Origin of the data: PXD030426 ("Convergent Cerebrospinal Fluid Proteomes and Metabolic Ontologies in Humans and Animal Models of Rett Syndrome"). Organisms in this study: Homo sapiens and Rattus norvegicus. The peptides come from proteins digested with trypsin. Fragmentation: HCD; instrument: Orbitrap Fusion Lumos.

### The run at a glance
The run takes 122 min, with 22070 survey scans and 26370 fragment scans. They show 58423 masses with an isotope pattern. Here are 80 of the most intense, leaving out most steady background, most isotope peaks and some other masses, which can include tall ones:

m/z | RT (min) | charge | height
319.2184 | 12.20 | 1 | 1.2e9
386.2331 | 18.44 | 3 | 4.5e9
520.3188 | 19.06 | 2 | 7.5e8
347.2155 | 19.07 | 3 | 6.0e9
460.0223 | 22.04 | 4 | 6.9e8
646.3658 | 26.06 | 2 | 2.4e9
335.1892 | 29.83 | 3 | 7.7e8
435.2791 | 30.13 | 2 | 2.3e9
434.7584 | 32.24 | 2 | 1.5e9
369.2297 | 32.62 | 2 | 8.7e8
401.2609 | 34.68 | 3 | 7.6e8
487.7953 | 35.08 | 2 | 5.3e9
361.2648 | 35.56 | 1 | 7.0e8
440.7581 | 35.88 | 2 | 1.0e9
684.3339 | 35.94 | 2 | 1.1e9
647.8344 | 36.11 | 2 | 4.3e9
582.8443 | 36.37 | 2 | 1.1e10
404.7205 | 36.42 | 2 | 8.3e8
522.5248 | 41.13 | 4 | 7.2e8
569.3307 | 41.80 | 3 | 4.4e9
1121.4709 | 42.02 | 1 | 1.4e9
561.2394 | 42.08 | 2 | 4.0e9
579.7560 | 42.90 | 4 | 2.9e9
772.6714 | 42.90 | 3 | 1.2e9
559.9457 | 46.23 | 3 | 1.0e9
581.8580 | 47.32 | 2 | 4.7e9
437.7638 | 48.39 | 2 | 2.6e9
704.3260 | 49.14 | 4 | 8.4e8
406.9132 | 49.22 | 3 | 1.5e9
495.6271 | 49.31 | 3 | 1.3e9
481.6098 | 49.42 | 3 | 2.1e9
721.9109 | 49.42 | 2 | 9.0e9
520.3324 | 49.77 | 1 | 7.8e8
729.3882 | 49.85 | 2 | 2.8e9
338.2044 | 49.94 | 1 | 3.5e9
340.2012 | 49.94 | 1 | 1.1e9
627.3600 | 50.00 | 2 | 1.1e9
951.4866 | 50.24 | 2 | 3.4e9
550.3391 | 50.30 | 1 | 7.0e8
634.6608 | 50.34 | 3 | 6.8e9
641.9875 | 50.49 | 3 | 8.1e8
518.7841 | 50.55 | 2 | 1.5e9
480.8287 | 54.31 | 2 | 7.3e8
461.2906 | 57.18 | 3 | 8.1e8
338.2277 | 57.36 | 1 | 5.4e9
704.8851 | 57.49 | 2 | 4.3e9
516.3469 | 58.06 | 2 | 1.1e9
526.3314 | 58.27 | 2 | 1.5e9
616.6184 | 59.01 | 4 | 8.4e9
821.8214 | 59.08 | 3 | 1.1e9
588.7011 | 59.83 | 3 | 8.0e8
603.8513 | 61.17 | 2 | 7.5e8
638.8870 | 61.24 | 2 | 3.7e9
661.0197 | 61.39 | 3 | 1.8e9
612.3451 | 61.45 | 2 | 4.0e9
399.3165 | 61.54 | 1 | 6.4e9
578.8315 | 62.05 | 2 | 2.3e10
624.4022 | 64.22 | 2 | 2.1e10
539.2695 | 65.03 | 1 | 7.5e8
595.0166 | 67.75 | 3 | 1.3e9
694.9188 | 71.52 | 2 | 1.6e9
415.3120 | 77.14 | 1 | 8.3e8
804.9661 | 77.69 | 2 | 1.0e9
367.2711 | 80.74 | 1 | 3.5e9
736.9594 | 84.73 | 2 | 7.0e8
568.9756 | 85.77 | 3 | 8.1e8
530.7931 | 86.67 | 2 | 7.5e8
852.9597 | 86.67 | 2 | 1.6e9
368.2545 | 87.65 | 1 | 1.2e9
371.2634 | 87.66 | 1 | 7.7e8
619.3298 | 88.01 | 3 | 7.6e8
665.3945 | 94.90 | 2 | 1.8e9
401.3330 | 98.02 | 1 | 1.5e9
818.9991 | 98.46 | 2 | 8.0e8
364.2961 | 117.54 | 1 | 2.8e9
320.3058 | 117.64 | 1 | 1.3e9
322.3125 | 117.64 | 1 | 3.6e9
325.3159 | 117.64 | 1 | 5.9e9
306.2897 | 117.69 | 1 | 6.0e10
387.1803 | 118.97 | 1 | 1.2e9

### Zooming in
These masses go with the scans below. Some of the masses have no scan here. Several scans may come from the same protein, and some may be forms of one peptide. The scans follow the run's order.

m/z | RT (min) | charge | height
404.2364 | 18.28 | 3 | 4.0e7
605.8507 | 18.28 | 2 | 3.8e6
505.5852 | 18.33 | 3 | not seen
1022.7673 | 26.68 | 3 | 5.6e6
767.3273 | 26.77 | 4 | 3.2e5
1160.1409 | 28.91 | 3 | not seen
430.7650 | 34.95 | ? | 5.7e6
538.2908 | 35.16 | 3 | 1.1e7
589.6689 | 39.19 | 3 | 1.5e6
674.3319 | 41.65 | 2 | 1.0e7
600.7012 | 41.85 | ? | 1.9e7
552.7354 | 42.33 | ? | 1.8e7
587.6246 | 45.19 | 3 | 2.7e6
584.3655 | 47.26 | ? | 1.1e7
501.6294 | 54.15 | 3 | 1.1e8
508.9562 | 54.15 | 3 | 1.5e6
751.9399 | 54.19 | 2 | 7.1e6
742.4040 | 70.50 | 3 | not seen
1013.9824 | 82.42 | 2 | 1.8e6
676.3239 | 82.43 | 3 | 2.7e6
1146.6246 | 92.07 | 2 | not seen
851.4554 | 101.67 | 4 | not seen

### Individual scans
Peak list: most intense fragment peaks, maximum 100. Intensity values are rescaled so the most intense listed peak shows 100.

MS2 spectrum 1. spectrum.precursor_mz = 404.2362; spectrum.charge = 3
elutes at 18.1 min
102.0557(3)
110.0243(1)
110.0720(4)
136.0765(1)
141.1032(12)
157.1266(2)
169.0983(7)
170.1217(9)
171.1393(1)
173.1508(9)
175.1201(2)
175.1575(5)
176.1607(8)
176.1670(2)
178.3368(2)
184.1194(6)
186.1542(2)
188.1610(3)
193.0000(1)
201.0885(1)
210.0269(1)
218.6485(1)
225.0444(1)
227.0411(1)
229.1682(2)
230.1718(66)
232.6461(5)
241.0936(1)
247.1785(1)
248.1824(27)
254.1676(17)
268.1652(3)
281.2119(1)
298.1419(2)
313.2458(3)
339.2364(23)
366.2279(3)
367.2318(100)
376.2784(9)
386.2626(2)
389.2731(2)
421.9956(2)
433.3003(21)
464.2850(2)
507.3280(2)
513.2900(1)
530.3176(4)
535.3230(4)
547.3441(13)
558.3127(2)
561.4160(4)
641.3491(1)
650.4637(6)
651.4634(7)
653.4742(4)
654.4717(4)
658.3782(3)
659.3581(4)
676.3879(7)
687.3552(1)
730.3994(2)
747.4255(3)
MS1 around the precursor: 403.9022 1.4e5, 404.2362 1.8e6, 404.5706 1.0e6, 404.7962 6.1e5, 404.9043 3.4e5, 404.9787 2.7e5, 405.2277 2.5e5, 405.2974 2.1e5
Ions assigned: 102.0557 [immonium E]; 110.0720 [immonium H]; 141.1032 [internal PA-CO]; 169.0983 [internal PA]; 184.1194 [b1 2+]; 201.0885 [internal AE]; 230.1718 [cleaved tag]; 232.6461 [b2 2+]; 268.1652 [b3 2+]; 298.1419 [internal PAE]; 339.2364 [a1]; 367.2318 [b1]; 376.2784 [y1]; 433.3003 [y2]; 464.2850 [b2]; 507.3280 [a3]; 530.3176 [y3-NH3]; 535.3230 [b3]; 547.3441 [y3]; 658.3782 [y4-H2O]; 659.3581 [y4-NH3]; 676.3879 [y4]; 730.3994 [y5-NH3]; 747.4255 [y5]
Proposed peptide: (+229.16)-HPAENGK(+229.16)
ID confidence: very high
Other possibilities: n/a
Protein: Beta-2-microglobulin (B2M, P61769, Homo sapiens)

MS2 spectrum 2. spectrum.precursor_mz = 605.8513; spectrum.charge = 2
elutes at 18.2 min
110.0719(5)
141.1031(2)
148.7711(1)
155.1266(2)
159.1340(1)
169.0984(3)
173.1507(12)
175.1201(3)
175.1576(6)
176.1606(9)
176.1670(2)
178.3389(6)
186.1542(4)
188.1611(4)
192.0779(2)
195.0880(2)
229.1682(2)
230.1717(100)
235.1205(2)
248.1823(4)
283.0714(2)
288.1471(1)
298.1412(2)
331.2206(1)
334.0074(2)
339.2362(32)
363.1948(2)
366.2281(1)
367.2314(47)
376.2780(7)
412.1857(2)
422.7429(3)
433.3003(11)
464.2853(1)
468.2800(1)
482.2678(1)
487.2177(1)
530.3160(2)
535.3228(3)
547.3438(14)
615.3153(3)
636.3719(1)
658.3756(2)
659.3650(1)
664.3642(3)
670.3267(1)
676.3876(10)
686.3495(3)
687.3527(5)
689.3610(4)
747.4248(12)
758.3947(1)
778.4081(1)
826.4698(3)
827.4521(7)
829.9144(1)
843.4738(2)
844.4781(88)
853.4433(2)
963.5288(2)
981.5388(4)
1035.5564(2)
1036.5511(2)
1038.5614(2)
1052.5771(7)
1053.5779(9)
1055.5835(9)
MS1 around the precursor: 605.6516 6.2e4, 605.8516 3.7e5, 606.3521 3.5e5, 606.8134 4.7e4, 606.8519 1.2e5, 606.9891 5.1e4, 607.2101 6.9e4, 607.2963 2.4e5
Same neutral mass as scan 1, at another charge and at about the same time. Recurring here: scan 1's b1, b2, b3, y1, y2, y3, y4 and y5.
Ions assigned: 110.0719 [immonium H]; 141.1031 [internal PA-CO]; 169.0984 [internal PA]; 230.1717 [cleaved tag]; 298.1412 [internal PAE]; 339.2362 [a1]; 367.2314 [b1]; 376.2780 [y1]; 412.1857 [internal PAEN]; 422.7429 [y6 2+]; 433.3003 [y2]; 464.2853 [b2]; 530.3160 [y3-NH3]; 535.3228 [b3]; 547.3438 [y3]; 636.3719 [a4]; 658.3756 [y4-H2O]; 659.3650 [y4-NH3]; 664.3642 [b4]; 676.3876 [y4]; 747.4248 [y5]; 778.4081 [b5]; 826.4698 [y6-H2O]; 827.4521 [y6-NH3]; 844.4781 [y6]
Proposed peptide: (+229.16)-HPAENGK(+229.16)
ID confidence: very high
Other possibilities: n/a
Protein: Beta-2-microglobulin (B2M, P61769, Homo sapiens)

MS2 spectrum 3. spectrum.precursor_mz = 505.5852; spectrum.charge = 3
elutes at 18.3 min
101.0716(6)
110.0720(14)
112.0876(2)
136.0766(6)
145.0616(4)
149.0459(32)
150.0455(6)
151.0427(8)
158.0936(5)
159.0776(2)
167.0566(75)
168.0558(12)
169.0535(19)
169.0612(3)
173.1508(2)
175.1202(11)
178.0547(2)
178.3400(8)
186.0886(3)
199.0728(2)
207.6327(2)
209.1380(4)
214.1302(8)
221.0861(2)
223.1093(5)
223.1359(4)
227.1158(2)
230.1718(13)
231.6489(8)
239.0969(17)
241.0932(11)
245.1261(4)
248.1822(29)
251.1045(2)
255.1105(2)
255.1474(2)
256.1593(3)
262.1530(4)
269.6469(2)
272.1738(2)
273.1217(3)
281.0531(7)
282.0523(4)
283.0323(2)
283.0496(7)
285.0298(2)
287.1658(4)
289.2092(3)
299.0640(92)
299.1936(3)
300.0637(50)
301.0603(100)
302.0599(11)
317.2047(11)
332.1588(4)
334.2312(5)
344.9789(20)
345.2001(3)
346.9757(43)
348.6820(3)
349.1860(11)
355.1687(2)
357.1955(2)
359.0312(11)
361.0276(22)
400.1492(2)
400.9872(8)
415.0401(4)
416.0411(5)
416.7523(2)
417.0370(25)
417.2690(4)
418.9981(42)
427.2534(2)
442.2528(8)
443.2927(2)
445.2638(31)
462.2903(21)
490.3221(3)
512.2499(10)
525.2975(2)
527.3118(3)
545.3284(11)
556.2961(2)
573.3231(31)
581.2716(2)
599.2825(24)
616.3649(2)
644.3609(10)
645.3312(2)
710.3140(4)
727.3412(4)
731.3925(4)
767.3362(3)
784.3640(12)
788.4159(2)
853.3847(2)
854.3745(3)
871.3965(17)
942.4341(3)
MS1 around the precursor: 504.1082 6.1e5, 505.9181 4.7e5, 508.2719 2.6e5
Ions assigned: 101.0716 [immonium Q]; 112.0876 [immonium R-NH3]; 136.0766 [immonium Y]; 158.0936 [y1-NH3]; 175.1202 [y1]; 230.1718 [cleaved tag]; 245.1261 [y2-NH3]; 255.1105 [internal SGQ-H2O]; 262.1530 [y2]; 273.1217 [internal SGQ]; 289.2092 [a1]; 317.2047 [b1]; 332.1588 [y3-NH3]; 349.1860 [y3]; 355.1687 [y6-H2O 2+]; 417.2690 [a2]; 427.2534 [b2-H2O]; 445.2638 [b2]; 512.2499 [y4]; 545.3284 [a3]; 556.2961 [b3-NH3]; 573.3231 [b3]; 581.2716 [y5-H2O]; 599.2825 [y5]; 616.3649 [a4]; 644.3609 [b4]; 710.3140 [y6-NH3]; 727.3412 [y6]; 731.3925 [b5]; 767.3362 [y7-NH3]; 784.3640 [y7]; 788.4159 [b6]; 853.3847 [y8-H2O]; 854.3745 [y8-NH3]; 871.3965 [y8]; 942.4341 [y9]
Proposed peptide: (+229.16)-SQQASGQSYSSR
ID confidence: very high
Other possibilities: n/a
Protein: Keratin, type I cytoskeletal 16 (KRT16, P08779, Homo sapiens) (or a close relative)

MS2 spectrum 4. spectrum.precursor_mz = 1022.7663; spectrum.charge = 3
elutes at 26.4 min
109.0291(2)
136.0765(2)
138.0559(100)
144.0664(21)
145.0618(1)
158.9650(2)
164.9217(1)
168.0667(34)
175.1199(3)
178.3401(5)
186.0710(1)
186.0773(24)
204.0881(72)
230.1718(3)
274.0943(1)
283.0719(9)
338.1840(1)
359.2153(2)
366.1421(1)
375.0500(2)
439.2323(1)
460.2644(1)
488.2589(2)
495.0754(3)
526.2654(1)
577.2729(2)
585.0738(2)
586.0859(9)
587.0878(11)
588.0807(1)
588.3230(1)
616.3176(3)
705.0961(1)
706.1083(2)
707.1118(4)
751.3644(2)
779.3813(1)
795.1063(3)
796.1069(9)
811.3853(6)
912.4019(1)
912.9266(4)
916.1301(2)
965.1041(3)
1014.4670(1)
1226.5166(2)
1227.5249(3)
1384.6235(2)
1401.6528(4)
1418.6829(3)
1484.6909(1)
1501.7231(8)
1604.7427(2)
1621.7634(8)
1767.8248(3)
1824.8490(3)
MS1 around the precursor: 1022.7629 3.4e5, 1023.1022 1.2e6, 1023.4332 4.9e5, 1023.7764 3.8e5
Ions assigned: 136.0765 [immonium Y]; 138.0559 [HexNAc fragment oxonium]; 144.0664 [HexNAc fragment oxonium]; 168.0667 [HexNAc-2H2O oxonium]; 175.1199 [y1]; 186.0773 [HexNAc-H2O oxonium]; 204.0881 [HexNAc oxonium]; 230.1718 [cleaved tag]; 338.1840 [y2]; 359.2153 [b1]; 366.1421 [HexHexNAc oxonium]; 439.2323 [y3]; 460.2644 [a2]; 488.2589 [b2]; 526.2654 [y4]; 588.3230 [a3]; 616.3176 [b3]; 779.3813 [b4]; 811.3853 [Y1 2+]; 912.9266 [Y2 2+]; 1418.6829 [Y0]; 1621.7634 [Y1]; 1767.8248 [Y1+Fuc]; 1824.8490 [Y2]
Proposed peptide: (+229.16)-EEQYN(+1647.61)STYR
ID confidence: high
Other possibilities: n/a
Protein: Immunoglobulin gamma-1 heavy chain (P0DOX5, Homo sapiens) (or a close relative)

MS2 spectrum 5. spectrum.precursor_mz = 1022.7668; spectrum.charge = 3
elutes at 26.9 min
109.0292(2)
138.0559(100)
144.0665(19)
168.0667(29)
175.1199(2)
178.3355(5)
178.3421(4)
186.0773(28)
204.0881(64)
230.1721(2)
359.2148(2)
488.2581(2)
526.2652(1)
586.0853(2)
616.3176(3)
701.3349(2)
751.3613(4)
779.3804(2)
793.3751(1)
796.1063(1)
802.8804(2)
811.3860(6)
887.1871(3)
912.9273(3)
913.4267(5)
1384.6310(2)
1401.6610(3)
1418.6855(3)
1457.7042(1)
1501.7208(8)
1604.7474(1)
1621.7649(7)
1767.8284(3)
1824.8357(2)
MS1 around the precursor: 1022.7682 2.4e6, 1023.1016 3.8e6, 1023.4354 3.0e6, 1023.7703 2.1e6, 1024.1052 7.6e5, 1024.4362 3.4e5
Ions assigned: 138.0559 [HexNAc fragment oxonium]; 144.0665 [HexNAc fragment oxonium]; 168.0667 [HexNAc-2H2O oxonium]; 175.1199 [y1]; 186.0773 [HexNAc-H2O oxonium]; 204.0881 [HexNAc oxonium]; 230.1721 [cleaved tag]; 359.2148 [b1]; 488.2581 [b2]; 526.2652 [y4]; 616.3176 [b3]; 779.3804 [b4]; 811.3860 [Y1 2+]; 912.9273 [Y2 2+]; 913.4267 [y7-H2O]; 1418.6855 [Y0]; 1621.7649 [Y1]; 1767.8284 [Y1+Fuc]; 1824.8357 [Y2]
Proposed peptide: (+229.16)-EEQYN(+1647.61)STYR
ID confidence: high
Other possibilities: n/a
Protein: Immunoglobulin gamma-1 heavy chain (P0DOX5, Homo sapiens) (or a close relative)

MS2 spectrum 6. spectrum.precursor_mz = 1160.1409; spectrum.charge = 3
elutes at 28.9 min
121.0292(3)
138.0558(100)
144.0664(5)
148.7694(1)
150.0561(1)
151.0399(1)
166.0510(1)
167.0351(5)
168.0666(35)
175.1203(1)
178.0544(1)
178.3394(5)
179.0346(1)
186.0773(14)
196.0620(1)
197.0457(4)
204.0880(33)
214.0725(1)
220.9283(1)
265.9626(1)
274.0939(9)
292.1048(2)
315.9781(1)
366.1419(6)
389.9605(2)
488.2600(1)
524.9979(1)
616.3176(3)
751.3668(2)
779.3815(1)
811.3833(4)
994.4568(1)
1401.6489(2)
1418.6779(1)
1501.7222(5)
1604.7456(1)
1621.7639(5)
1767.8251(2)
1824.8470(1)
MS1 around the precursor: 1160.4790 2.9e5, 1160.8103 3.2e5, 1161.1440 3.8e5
Ions assigned: 138.0558 [HexNAc fragment oxonium]; 144.0664 [HexNAc fragment oxonium]; 168.0666 [HexNAc-2H2O oxonium]; 175.1203 [y1]; 186.0773 [HexNAc-H2O oxonium]; 204.0880 [HexNAc oxonium]; 274.0939 [NeuAc-H2O oxonium]; 292.1048 [NeuAc oxonium]; 366.1419 [HexHexNAc oxonium]; 488.2600 [b2]; 616.3176 [b3]; 779.3815 [b4]; 811.3833 [Y1 2+]; 1418.6779 [Y0]; 1621.7639 [Y1]; 1767.8251 [Y1+Fuc]; 1824.8470 [Y2]
Proposed peptide: (+229.16)-EEQYN(+2059.73)STYR
ID confidence: high
Other possibilities: n/a
Protein: Immunoglobulin gamma-1 heavy chain (P0DOX5, Homo sapiens) (or a close relative)

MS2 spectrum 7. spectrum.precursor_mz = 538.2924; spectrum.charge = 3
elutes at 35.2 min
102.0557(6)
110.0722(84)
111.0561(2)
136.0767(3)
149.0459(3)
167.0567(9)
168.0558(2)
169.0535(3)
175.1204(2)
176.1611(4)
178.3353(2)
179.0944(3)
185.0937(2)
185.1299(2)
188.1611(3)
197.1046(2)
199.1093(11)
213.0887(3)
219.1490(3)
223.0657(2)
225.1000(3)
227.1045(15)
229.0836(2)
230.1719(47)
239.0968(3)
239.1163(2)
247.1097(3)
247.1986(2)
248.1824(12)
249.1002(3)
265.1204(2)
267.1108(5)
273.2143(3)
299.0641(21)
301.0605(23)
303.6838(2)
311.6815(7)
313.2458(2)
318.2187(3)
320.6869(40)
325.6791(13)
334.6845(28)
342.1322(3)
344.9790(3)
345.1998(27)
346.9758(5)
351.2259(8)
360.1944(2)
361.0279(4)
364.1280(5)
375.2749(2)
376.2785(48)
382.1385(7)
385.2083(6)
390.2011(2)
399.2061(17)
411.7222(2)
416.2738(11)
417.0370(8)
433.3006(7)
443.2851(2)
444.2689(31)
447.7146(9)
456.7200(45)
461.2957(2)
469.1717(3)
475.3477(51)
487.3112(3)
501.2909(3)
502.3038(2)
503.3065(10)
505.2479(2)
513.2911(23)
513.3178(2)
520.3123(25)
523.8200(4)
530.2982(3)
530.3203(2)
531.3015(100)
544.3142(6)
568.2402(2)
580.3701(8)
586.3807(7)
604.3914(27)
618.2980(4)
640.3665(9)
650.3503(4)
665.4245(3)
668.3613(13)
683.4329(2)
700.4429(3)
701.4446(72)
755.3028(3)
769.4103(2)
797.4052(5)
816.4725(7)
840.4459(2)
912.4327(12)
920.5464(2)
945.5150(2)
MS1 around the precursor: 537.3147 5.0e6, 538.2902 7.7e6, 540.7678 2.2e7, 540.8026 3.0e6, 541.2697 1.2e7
Ions assigned: 102.0557 [immonium E]; 110.0722 [immonium H]; 185.0937 [internal DP-CO]; 197.1046 [internal SH-CO]; 199.1093 [internal PE-CO]; 213.0887 [internal DP]; 225.1000 [internal SH]; 227.1045 [internal PE]; 230.1719 [cleaved tag]; 239.1163 [internal HE-CO]; 249.1002 [internal HE-H2O]; 267.1108 [internal HE]; 325.6791 [b4-H2O 2+]; 334.6845 [b4 2+]; 342.1322 [internal EDP]; 345.1998 [b1]; 351.2259 [y4 2+]; 364.1280 [internal HED-H2O]; 376.2785 [y1]; 382.1385 [internal HED]; 390.2011 [b5-H2O 2+]; 399.2061 [b5 2+]; 416.2738 [a2]; 444.2689 [b2]; 447.7146 [b6-H2O 2+]; 456.7200 [b6 2+]; 469.1717 [internal SHED]; 475.3477 [y2]; 503.3065 [a3]; 505.2479 [b7 2+]; 513.2911 [b3-H2O]; 531.3015 [b3]; 586.3807 [y3-H2O]; 604.3914 [y3]; 640.3665 [a4]; 650.3503 [b4-H2O]; 668.3613 [b4]; 683.4329 [y4-H2O]; 701.4446 [y4]; 769.4103 [a5]; 797.4052 [b5]; 816.4725 [y5]; 912.4327 [b6]; 945.5150 [y6]
Proposed peptide: (+229.16)-DVSHEDPEVK(+229.16)
ID confidence: very high
Other possibilities: n/a
Protein: Immunoglobulin gamma-1 heavy chain (P0DOX5, Homo sapiens) (or a close relative)

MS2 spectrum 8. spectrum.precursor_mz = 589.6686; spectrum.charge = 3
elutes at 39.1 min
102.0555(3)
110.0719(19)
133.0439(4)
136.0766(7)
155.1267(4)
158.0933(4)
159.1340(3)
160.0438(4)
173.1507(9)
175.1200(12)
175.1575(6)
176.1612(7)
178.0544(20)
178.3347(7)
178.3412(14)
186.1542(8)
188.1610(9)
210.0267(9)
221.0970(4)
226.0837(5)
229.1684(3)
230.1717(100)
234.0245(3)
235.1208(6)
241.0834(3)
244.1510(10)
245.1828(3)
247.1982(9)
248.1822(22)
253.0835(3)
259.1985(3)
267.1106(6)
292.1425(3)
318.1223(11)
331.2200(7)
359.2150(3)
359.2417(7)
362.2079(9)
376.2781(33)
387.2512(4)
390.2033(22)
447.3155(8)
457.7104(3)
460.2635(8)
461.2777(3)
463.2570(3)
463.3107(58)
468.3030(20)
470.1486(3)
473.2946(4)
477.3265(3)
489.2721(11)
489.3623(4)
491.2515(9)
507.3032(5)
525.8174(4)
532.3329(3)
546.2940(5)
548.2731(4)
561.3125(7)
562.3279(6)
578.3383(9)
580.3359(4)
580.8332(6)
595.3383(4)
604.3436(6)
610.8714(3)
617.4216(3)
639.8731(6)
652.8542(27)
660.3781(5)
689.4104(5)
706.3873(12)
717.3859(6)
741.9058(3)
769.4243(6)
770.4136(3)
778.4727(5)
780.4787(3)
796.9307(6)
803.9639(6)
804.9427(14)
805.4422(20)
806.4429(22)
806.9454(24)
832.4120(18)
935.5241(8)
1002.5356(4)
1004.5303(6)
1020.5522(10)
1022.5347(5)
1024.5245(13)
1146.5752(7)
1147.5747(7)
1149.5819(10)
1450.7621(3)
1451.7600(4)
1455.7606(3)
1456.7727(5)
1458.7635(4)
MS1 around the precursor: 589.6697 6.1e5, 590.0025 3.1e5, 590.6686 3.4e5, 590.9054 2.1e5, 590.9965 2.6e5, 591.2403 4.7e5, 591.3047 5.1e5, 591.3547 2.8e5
Ions assigned: 102.0555 [immonium E]; 133.0439 [immonium C(cam)]; 230.1717 [cleaved tag]; 362.2079 [a1]; 376.2781 [y1]; 390.2033 [b1]; 461.2777 [a2]; 463.3107 [y2]; 468.3030 [y4 2+]; 489.2721 [b2]; 525.8174 [y5 2+]; 561.3125 [y3-NH3]; 578.3383 [y3]; 595.3383 [b6 2+]; 639.8731 [y7 2+]; 652.8542 [b7 2+]; 689.4104 [y8 2+]; 717.3859 [b4]; 832.4120 [b5]
Proposed peptide: (+229.16)-C(+57.02)VVEDK(+229.16)N(+0.98)SK(+229.16)
ID confidence: very high
Other possibilities: n/a
Protein: Limbic system-associated membrane protein (LSAMP, Q13449, Homo sapiens)

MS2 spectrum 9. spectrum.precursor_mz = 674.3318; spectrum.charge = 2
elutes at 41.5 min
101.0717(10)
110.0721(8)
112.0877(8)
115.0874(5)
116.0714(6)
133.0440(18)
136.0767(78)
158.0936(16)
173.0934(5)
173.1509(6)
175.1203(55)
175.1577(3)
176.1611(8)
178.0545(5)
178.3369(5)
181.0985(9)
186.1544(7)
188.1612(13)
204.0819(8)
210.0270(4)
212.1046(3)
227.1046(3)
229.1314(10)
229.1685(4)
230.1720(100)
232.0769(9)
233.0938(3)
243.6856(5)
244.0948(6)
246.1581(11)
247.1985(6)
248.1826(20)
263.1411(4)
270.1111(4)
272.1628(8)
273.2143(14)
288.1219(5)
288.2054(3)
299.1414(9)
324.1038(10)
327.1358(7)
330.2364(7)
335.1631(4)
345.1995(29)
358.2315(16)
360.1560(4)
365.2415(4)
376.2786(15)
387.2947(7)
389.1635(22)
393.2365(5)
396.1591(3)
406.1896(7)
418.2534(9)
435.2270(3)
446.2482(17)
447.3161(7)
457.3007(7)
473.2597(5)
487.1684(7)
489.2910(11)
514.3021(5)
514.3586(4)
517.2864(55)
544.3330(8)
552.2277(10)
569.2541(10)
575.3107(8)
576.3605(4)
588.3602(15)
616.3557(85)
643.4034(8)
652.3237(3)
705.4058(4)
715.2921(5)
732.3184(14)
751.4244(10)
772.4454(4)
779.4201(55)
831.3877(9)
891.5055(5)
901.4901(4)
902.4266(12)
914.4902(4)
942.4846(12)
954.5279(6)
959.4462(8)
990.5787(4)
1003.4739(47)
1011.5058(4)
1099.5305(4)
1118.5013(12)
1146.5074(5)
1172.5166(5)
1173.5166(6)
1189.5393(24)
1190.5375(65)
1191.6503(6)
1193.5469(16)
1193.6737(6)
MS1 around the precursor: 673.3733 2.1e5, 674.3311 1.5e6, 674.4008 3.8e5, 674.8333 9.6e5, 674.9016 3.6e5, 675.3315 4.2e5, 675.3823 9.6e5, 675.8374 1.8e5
Ions assigned: 112.0877 [immonium R-NH3]; 133.0440 [immonium C(cam)]; 136.0767 [immonium Y]; 158.0936 [y1-NH3]; 173.0934 [internal TA]; 175.1203 [y1]; 204.0819 [internal C(+57.02)A-CO]; 229.1314 [y2-NH3]; 230.1720 [cleaved tag]; 232.0769 [internal C(+57.02)A]; 246.1581 [y2]; 263.1411 [internal VY]; 272.1628 [internal TAV]; 299.1414 [internal YY-CO]; 324.1038 [internal YC(+57.02)]; 327.1358 [internal YY]; 345.1995 [b1]; 389.1635 [y3-NH3]; 406.1896 [y3]; 418.2534 [a2]; 435.2270 [internal TAVY]; 446.2482 [b2]; 487.1684 [internal YYC(+57.02)]; 489.2910 [a3]; 517.2864 [b3]; 552.2277 [y4-NH3]; 569.2541 [y4]; 588.3602 [a4]; 616.3557 [b4]; 715.2921 [y5-NH3]; 732.3184 [y5]; 751.4244 [a5]; 779.4201 [b5]; 831.3877 [y6]; 902.4266 [y7]; 914.4902 [a6]; 942.4846 [b6]; 1003.4739 [y8]
Proposed peptide: (+229.16)-DTAVYYC(+57.02)AR
ID confidence: very high
Other possibilities: n/a
Protein: Immunoglobulin gamma-1 heavy chain (P0DOX5, Homo sapiens) (or a close relative)

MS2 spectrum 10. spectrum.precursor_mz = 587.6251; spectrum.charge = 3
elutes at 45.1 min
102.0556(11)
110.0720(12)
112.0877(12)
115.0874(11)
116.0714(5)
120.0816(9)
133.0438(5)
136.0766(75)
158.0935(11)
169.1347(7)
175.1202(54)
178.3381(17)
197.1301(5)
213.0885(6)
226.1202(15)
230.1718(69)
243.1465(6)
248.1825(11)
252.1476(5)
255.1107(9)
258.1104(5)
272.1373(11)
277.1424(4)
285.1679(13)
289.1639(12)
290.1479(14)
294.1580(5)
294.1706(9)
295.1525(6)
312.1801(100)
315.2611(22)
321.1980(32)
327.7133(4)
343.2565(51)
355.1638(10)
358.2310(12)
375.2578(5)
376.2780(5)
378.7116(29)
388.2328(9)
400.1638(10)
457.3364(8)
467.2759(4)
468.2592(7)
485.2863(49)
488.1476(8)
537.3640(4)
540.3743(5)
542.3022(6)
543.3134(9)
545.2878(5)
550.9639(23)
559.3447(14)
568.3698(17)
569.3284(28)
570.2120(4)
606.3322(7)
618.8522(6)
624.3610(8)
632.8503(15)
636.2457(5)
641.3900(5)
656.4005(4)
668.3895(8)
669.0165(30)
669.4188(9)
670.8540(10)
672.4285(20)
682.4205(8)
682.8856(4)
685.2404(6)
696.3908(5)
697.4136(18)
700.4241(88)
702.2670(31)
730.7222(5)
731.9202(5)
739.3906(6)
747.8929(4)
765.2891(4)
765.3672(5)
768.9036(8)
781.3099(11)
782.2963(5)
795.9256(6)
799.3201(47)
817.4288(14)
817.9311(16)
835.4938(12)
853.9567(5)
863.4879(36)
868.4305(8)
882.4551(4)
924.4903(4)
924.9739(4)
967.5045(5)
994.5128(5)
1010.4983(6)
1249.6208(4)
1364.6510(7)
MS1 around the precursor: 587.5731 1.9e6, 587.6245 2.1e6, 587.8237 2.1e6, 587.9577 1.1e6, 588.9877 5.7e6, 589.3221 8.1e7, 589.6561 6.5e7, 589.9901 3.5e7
Ions assigned: no ion series assigned
Proposed peptide: no reliable match

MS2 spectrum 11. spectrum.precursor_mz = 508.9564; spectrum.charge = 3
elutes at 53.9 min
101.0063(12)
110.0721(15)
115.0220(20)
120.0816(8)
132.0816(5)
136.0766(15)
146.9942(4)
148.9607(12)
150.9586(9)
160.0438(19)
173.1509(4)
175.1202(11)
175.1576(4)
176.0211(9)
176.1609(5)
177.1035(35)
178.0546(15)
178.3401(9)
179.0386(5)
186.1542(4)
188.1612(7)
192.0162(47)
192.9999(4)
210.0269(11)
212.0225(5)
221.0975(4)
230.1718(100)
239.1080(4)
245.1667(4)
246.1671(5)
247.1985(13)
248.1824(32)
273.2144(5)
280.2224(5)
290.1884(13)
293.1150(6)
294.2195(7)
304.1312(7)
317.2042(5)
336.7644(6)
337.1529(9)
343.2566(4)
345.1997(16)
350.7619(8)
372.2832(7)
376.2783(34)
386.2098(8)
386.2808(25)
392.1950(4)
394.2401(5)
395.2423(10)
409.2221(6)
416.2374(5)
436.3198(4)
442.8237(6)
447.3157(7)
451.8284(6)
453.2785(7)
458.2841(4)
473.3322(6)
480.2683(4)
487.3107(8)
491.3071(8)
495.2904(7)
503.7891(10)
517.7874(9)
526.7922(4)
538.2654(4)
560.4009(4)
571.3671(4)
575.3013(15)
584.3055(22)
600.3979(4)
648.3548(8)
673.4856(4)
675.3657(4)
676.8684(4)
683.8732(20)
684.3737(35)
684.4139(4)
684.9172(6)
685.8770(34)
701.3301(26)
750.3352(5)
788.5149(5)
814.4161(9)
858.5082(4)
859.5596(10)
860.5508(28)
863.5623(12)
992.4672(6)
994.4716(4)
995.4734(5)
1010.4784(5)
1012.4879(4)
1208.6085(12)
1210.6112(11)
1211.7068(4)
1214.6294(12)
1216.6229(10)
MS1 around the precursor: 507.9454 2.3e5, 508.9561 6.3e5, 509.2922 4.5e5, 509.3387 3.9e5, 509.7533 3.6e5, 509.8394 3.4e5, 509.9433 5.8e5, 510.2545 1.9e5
Ions assigned: no ion series assigned
Proposed peptide: none found

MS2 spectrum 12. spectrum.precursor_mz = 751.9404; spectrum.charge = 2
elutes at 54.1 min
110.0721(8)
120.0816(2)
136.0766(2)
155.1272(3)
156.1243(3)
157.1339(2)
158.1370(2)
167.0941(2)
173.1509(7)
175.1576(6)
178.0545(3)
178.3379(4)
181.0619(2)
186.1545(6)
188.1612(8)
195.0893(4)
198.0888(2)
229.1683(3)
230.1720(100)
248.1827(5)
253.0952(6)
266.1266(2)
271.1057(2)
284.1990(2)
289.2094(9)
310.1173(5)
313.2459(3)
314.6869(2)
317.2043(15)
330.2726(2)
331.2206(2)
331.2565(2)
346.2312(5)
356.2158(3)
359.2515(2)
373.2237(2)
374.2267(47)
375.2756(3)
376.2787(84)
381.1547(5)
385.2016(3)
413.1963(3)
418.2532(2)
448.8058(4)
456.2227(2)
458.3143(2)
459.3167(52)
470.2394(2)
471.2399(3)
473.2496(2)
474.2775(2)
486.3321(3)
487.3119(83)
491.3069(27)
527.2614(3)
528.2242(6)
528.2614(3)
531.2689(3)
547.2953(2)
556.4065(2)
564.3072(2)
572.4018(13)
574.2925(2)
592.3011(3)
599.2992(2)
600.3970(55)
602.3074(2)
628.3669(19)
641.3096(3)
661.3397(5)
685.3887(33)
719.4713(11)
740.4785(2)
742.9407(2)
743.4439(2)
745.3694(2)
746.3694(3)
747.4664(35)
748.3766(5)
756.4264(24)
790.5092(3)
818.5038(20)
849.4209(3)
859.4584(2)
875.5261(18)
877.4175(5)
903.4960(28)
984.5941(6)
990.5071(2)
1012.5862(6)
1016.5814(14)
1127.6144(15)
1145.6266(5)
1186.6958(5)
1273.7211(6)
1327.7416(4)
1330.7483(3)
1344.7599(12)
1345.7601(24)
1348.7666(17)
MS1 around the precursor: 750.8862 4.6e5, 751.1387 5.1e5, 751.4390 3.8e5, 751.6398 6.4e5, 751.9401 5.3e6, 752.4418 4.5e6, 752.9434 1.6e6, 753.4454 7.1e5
Ions assigned: 110.0721 [immonium H]; 120.0816 [immonium F]; 167.0941 [internal GH-CO]; 195.0893 [internal GH]; 230.1720 [cleaved tag]; 253.0952 [internal HD]; 266.1266 [internal AGH]; 284.1990 [internal GII]; 289.2094 [a1]; 310.1173 [internal GHD]; 317.2043 [b1]; 346.2312 [a2]; 356.2158 [b2-H2O]; 359.2515 [y1-NH3]; 374.2267 [b2]; 376.2787 [y1]; 381.1547 [internal AGHD]; 413.1963 [internal FAGH]; 459.3167 [a3]; 474.2775 [y2-NH3]; 487.3119 [b3]; 491.3069 [y2]; 564.3072 [b9 2+]; 572.4018 [a4]; 600.3970 [b4]; 628.3669 [y3]; 685.3887 [y4]; 719.4713 [a5]; 742.9407 [parent-H2O 2+]; 743.4439 [parent-H2O 2+ isotope]; 747.4664 [b5]; 756.4264 [y5]; 790.5092 [a6]; 818.5038 [b6]; 875.5261 [b7]; 903.4960 [y6]; 984.5941 [a8]; 1012.5862 [b8]; 1016.5814 [y7]; 1127.6144 [b9]; 1186.6958 [y9]
Proposed peptide: (+229.16)-SGIIFAGHDK(+229.16)
ID confidence: very high
Other possibilities: n/a
Protein: Limbic system-associated membrane protein (LSAMP, Q13449, Homo sapiens)

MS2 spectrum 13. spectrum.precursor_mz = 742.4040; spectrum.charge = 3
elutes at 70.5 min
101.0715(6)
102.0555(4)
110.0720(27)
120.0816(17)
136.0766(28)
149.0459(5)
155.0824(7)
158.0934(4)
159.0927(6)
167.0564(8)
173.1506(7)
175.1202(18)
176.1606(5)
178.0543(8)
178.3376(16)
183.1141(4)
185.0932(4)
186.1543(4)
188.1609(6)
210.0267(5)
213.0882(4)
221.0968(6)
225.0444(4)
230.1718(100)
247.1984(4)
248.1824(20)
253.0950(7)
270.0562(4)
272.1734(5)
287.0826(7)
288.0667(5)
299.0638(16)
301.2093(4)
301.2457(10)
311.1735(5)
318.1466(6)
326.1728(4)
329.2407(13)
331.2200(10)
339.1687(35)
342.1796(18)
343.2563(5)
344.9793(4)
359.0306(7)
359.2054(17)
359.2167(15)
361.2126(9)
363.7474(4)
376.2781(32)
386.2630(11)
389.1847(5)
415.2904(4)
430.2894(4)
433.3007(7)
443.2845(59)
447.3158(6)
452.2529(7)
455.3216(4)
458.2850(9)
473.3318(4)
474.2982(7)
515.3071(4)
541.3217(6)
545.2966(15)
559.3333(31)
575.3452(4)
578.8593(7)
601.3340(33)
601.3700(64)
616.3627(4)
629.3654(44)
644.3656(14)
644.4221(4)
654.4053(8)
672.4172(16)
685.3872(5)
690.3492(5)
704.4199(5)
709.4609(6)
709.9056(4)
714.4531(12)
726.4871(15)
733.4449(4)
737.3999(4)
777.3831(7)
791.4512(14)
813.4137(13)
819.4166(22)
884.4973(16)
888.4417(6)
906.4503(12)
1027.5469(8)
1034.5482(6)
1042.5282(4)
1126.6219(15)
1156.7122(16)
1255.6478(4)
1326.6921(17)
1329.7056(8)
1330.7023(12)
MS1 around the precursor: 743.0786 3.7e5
Ions assigned: 102.0555 [immonium E]; 136.0766 [immonium Y]; 158.0934 [y1-NH3]; 175.1202 [y1]; 230.1718 [cleaved tag]; 272.1734 [y2]; 361.2126 [b1]; 363.7474 [y4 2+]; 474.2982 [b2]; 575.3452 [b3]; 578.8593 [y8 2+]; 709.4609 [y4-NH3]; 726.4871 [y4]; 819.4166 [b5]; 888.4417 [b6-H2O]; 906.4503 [b6]; 1156.7122 [y8]
Proposed peptide: (+229.16)-MITEDSYPGYIPK(+229.16)PR
ID confidence: high
Other possibilities: n/a
Protein: Cell migration-inducing and hyaluronan-binding protein (CEMIP, Q8WUJ3, Homo sapiens)
Probably co-isolated: (+229.16)-EVTIPDLEPSR, charge 2, m/z 742.91; its peaks: 359.2054 [y3]; 458.2850 [b2]; 559.3333 [b3]; 601.3340 [y5]; 672.4172 [b4]; 813.4137 [y7]; 884.4973 [b6]; 1027.5469 [y9]; 1126.6219 [b8]

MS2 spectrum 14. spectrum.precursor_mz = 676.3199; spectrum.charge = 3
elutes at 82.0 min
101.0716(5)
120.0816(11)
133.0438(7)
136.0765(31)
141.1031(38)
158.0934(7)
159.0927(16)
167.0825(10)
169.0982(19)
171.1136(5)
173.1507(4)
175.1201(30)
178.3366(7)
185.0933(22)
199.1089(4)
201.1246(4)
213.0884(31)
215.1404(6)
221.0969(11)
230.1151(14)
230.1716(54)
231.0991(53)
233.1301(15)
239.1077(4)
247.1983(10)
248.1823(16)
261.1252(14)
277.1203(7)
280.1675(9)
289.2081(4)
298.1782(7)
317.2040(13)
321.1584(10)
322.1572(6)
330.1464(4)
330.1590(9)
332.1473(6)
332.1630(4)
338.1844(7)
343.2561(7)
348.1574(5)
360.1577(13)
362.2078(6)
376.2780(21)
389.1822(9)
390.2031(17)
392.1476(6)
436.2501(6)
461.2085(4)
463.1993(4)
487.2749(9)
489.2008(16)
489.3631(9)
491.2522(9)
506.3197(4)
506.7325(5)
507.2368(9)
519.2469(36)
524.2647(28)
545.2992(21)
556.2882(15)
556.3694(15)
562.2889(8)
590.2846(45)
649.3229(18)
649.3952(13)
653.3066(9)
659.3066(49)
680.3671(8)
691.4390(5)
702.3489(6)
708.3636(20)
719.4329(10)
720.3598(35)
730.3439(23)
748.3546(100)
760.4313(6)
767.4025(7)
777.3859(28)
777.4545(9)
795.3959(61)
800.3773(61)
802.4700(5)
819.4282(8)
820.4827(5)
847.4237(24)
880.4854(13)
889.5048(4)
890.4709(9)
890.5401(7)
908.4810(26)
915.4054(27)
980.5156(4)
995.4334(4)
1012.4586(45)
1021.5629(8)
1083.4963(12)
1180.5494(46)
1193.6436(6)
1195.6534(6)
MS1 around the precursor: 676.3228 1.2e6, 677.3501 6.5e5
Ions assigned: 120.0816 [immonium F]; 133.0438 [immonium C(cam)]; 136.0765 [immonium Y]; 141.1031 [internal PA-CO]; 158.0934 [y1-NH3]; 159.0927 [immonium W]; 169.0982 [internal PA]; 171.1136 [internal AV]; 175.1201 [y1]; 185.0933 [internal PD-CO]; 213.0884 [internal PD]; 230.1151 [internal ASA]; 230.1716 [cleaved tag]; 277.1203 [internal FE]; 321.1584 [y2-NH3]; 338.1844 [y2]; 360.1577 [internal PDF]; 362.2078 [a1]; 390.2031 [b1]; 392.1476 [internal DFE]; 463.1993 [internal FEW]; 489.2008 [internal PDFE]; 491.2522 [a2]; 506.7325 [y7 2+]; 507.2368 [y3-NH3]; 519.2469 [b2]; 524.2647 [y3]; 562.2889 [a3]; 590.2846 [b3]; 653.3066 [y4]; 659.3066 [b4-H2O]; 720.3598 [a5]; 730.3439 [b5-H2O]; 748.3546 [b5]; 800.3773 [y5]; 819.4282 [a6]; 847.4237 [b6]; 915.4054 [y6]; 995.4334 [y7-NH3]; 1012.4586 [y7]; 1083.4963 [y8]; 1180.5494 [y9]
Proposed peptide: (+229.16)-C(+57.02)EASAVPAPDFEWYR
ID confidence: very high
Other possibilities: n/a
Protein: Limbic system-associated membrane protein (LSAMP, Q13449, Homo sapiens)

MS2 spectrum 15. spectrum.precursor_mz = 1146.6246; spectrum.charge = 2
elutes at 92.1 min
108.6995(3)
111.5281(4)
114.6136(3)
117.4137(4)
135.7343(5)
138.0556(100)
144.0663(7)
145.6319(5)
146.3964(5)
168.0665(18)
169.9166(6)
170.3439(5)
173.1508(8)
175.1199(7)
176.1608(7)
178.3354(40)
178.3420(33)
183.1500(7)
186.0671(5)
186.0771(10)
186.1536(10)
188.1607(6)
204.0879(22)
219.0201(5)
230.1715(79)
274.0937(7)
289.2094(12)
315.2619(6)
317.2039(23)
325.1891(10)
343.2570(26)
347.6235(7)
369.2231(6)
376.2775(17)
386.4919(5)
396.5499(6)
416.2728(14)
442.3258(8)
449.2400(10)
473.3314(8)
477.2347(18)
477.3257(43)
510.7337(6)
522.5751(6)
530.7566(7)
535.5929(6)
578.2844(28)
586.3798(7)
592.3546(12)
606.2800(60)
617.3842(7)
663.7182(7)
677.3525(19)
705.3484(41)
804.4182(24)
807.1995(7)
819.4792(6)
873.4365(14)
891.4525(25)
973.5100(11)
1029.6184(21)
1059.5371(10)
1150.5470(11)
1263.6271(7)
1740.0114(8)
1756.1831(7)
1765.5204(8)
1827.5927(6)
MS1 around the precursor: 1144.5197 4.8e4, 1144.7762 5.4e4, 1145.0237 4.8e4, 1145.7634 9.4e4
Ions assigned: 230.1715 [cleaved tag]; 289.2094 [a1]; 317.2039 [b1]; 325.1891 [internal PLN]; 376.2775 [y1]; 449.2400 [a2]; 477.2347 [b2]; 477.3257 [y2]; 578.2844 [a3]; 592.3546 [y3]; 606.2800 [b3]; 677.3525 [a4]; 705.3484 [b4]; 804.4182 [b5]; 819.4792 [y5]; 873.4365 [b6-H2O]; 891.4525 [b6]; 1029.6184 [y7]; 1150.5470 [b8]; 1263.6271 [b9]
Proposed peptide: (+229.16)-SC(+57.02)EVVSVC(+57.02)LPLNLDTK(+229.16)
ID confidence: very high
Other possibilities: n/a
Protein: Vitamin K-dependent protein S (PROS1, P07225, Homo sapiens)

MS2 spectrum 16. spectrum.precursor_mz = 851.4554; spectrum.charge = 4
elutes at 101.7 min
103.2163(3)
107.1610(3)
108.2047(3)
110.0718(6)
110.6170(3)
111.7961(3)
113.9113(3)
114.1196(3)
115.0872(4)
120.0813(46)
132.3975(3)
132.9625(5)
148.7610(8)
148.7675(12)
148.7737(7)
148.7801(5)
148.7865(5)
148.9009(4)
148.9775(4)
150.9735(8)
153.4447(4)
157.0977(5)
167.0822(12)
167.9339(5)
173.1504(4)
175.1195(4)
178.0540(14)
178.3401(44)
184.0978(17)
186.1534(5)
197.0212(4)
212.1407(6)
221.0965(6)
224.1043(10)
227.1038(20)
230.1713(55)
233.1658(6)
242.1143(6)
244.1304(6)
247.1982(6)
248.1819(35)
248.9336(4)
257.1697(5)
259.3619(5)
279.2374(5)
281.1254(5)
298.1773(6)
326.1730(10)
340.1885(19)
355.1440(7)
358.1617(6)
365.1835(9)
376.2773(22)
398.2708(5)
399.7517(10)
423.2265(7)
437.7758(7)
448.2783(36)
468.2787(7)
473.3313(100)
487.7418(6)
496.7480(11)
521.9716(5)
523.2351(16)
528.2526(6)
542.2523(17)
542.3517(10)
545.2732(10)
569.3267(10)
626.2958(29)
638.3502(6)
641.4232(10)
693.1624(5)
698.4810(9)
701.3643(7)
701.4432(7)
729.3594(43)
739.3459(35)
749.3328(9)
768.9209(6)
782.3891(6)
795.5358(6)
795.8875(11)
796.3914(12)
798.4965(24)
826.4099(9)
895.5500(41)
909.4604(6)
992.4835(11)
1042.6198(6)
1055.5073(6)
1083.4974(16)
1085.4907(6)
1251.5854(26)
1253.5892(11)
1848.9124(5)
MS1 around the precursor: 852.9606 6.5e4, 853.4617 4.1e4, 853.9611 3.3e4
Ions assigned: 110.0718 [immonium H]; 120.0813 [immonium F]; 224.1043 [internal GPS-H2O]; 227.1038 [internal PE]; 230.1713 [cleaved tag]; 242.1143 [internal GPS]; 298.1773 [internal PK(+100.02)-CO]; 326.1730 [internal PK(+100.02)]; 340.1885 [internal PEL]; 355.1440 [internal C(+57.02)PP]; 365.1835 [b4 2+]; 376.2773 [y1]; 399.7517 [y4 2+]; 423.2265 [internal PPK(+100.02)]; 448.2783 [y5 2+]; 468.2787 [b2]; 473.3313 [y2]; 523.2351 [internal PPC(+57.02)PA]; 542.2523 [b7 2+]; 569.3267 [b3]; 626.2958 [b9 2+]; 701.3643 [a4]; 701.4432 [y3]; 729.3594 [b4]; 739.3459 [b11 2+]; 795.8875 [b12 2+]; 796.3914 [b12 2+ isotope]; 798.4965 [y4]; 826.4099 [b5]; 895.5500 [y5]; 909.4604 [b15 2+]; 992.4835 [b17-H2O 2+]; 1042.6198 [y6]; 1055.5073 [a7]; 1083.4974 [b7]; 1251.5854 [b9]
Proposed peptide: (+229.16)-THTC(+57.02)PPC(+57.02)PAPELLGGPSVFLFPPK(+100.02)PK(+229.16)
ID confidence: high
Other possibilities: n/a
Protein: Immunoglobulin gamma-1 heavy chain (P0DOX5, Homo sapiens) (or a close relative)

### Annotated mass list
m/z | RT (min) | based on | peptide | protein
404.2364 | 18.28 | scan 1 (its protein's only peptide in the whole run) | (+229.16)-HPAENGK(+229.16) | B2M (rests on one peptide)
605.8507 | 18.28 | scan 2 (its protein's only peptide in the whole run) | (+229.16)-HPAENGK(+229.16) | B2M (rests on one peptide)
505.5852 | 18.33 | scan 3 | (+229.16)-SQQASGQSYSSR | KRT16 (or a close relative)
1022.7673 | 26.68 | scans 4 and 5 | (+229.16)-EEQYN(+1647.61)STYR | Immunoglobulin gamma-1 heavy chain (P0DOX5) (or a close relative)
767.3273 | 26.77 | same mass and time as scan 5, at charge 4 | (+229.16)-EEQYN(+1647.61)STYR | Immunoglobulin gamma-1 heavy chain (P0DOX5) (or a close relative)
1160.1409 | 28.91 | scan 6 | (+229.16)-EEQYN(+2059.73)STYR | Immunoglobulin gamma-1 heavy chain (P0DOX5) (or a close relative)
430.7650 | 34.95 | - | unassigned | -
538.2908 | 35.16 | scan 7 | (+229.16)-DVSHEDPEVK(+229.16) | Immunoglobulin gamma-1 heavy chain (P0DOX5) (or a close relative)
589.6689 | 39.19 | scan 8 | (+229.16)-C(+57.02)VVEDK(+229.16)N(+0.98)SK(+229.16) | LSAMP
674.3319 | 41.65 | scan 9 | (+229.16)-DTAVYYC(+57.02)AR | Immunoglobulin gamma-1 heavy chain (P0DOX5) (or a close relative)
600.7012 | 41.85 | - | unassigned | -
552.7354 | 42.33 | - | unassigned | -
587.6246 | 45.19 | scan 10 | unassigned | -
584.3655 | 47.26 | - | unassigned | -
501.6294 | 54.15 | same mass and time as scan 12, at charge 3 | (+229.16)-SGIIFAGHDK(+229.16) | LSAMP
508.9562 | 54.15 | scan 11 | unassigned | -
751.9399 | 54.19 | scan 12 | (+229.16)-SGIIFAGHDK(+229.16) | LSAMP
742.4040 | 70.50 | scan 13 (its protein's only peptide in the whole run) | (+229.16)-MITEDSYPGYIPK(+229.16)PR | CEMIP (rests on one peptide)
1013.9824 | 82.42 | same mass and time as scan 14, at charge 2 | (+229.16)-C(+57.02)EASAVPAPDFEWYR | LSAMP
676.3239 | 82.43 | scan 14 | (+229.16)-C(+57.02)EASAVPAPDFEWYR | LSAMP
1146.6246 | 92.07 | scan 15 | (+229.16)-SC(+57.02)EVVSVC(+57.02)LPLNLDTK(+229.16) | PROS1
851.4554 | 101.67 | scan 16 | (+229.16)-THTC(+57.02)PPC(+57.02)PAPELLGGPSVFLFPPK(+100.02)PK(+229.16) | Immunoglobulin gamma-1 heavy chain (P0DOX5) (or a close relative)

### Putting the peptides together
- Scans 4, 5, 6, 7, 9 and 16: 4 peptides of Immunoglobulin gamma-1 heavy chain (P0DOX5, Homo sapiens). These scans cover residues 90-98, 225-250, 267-276 and 295-303 of its 449 residues. Each could also come from a close relative.
- Scans 8, 12 and 14: 3 peptides of Limbic system-associated membrane protein (LSAMP, Q13449, Homo sapiens). These scans cover residues 53-61, 68-77 and 239-253 of its 338 residues.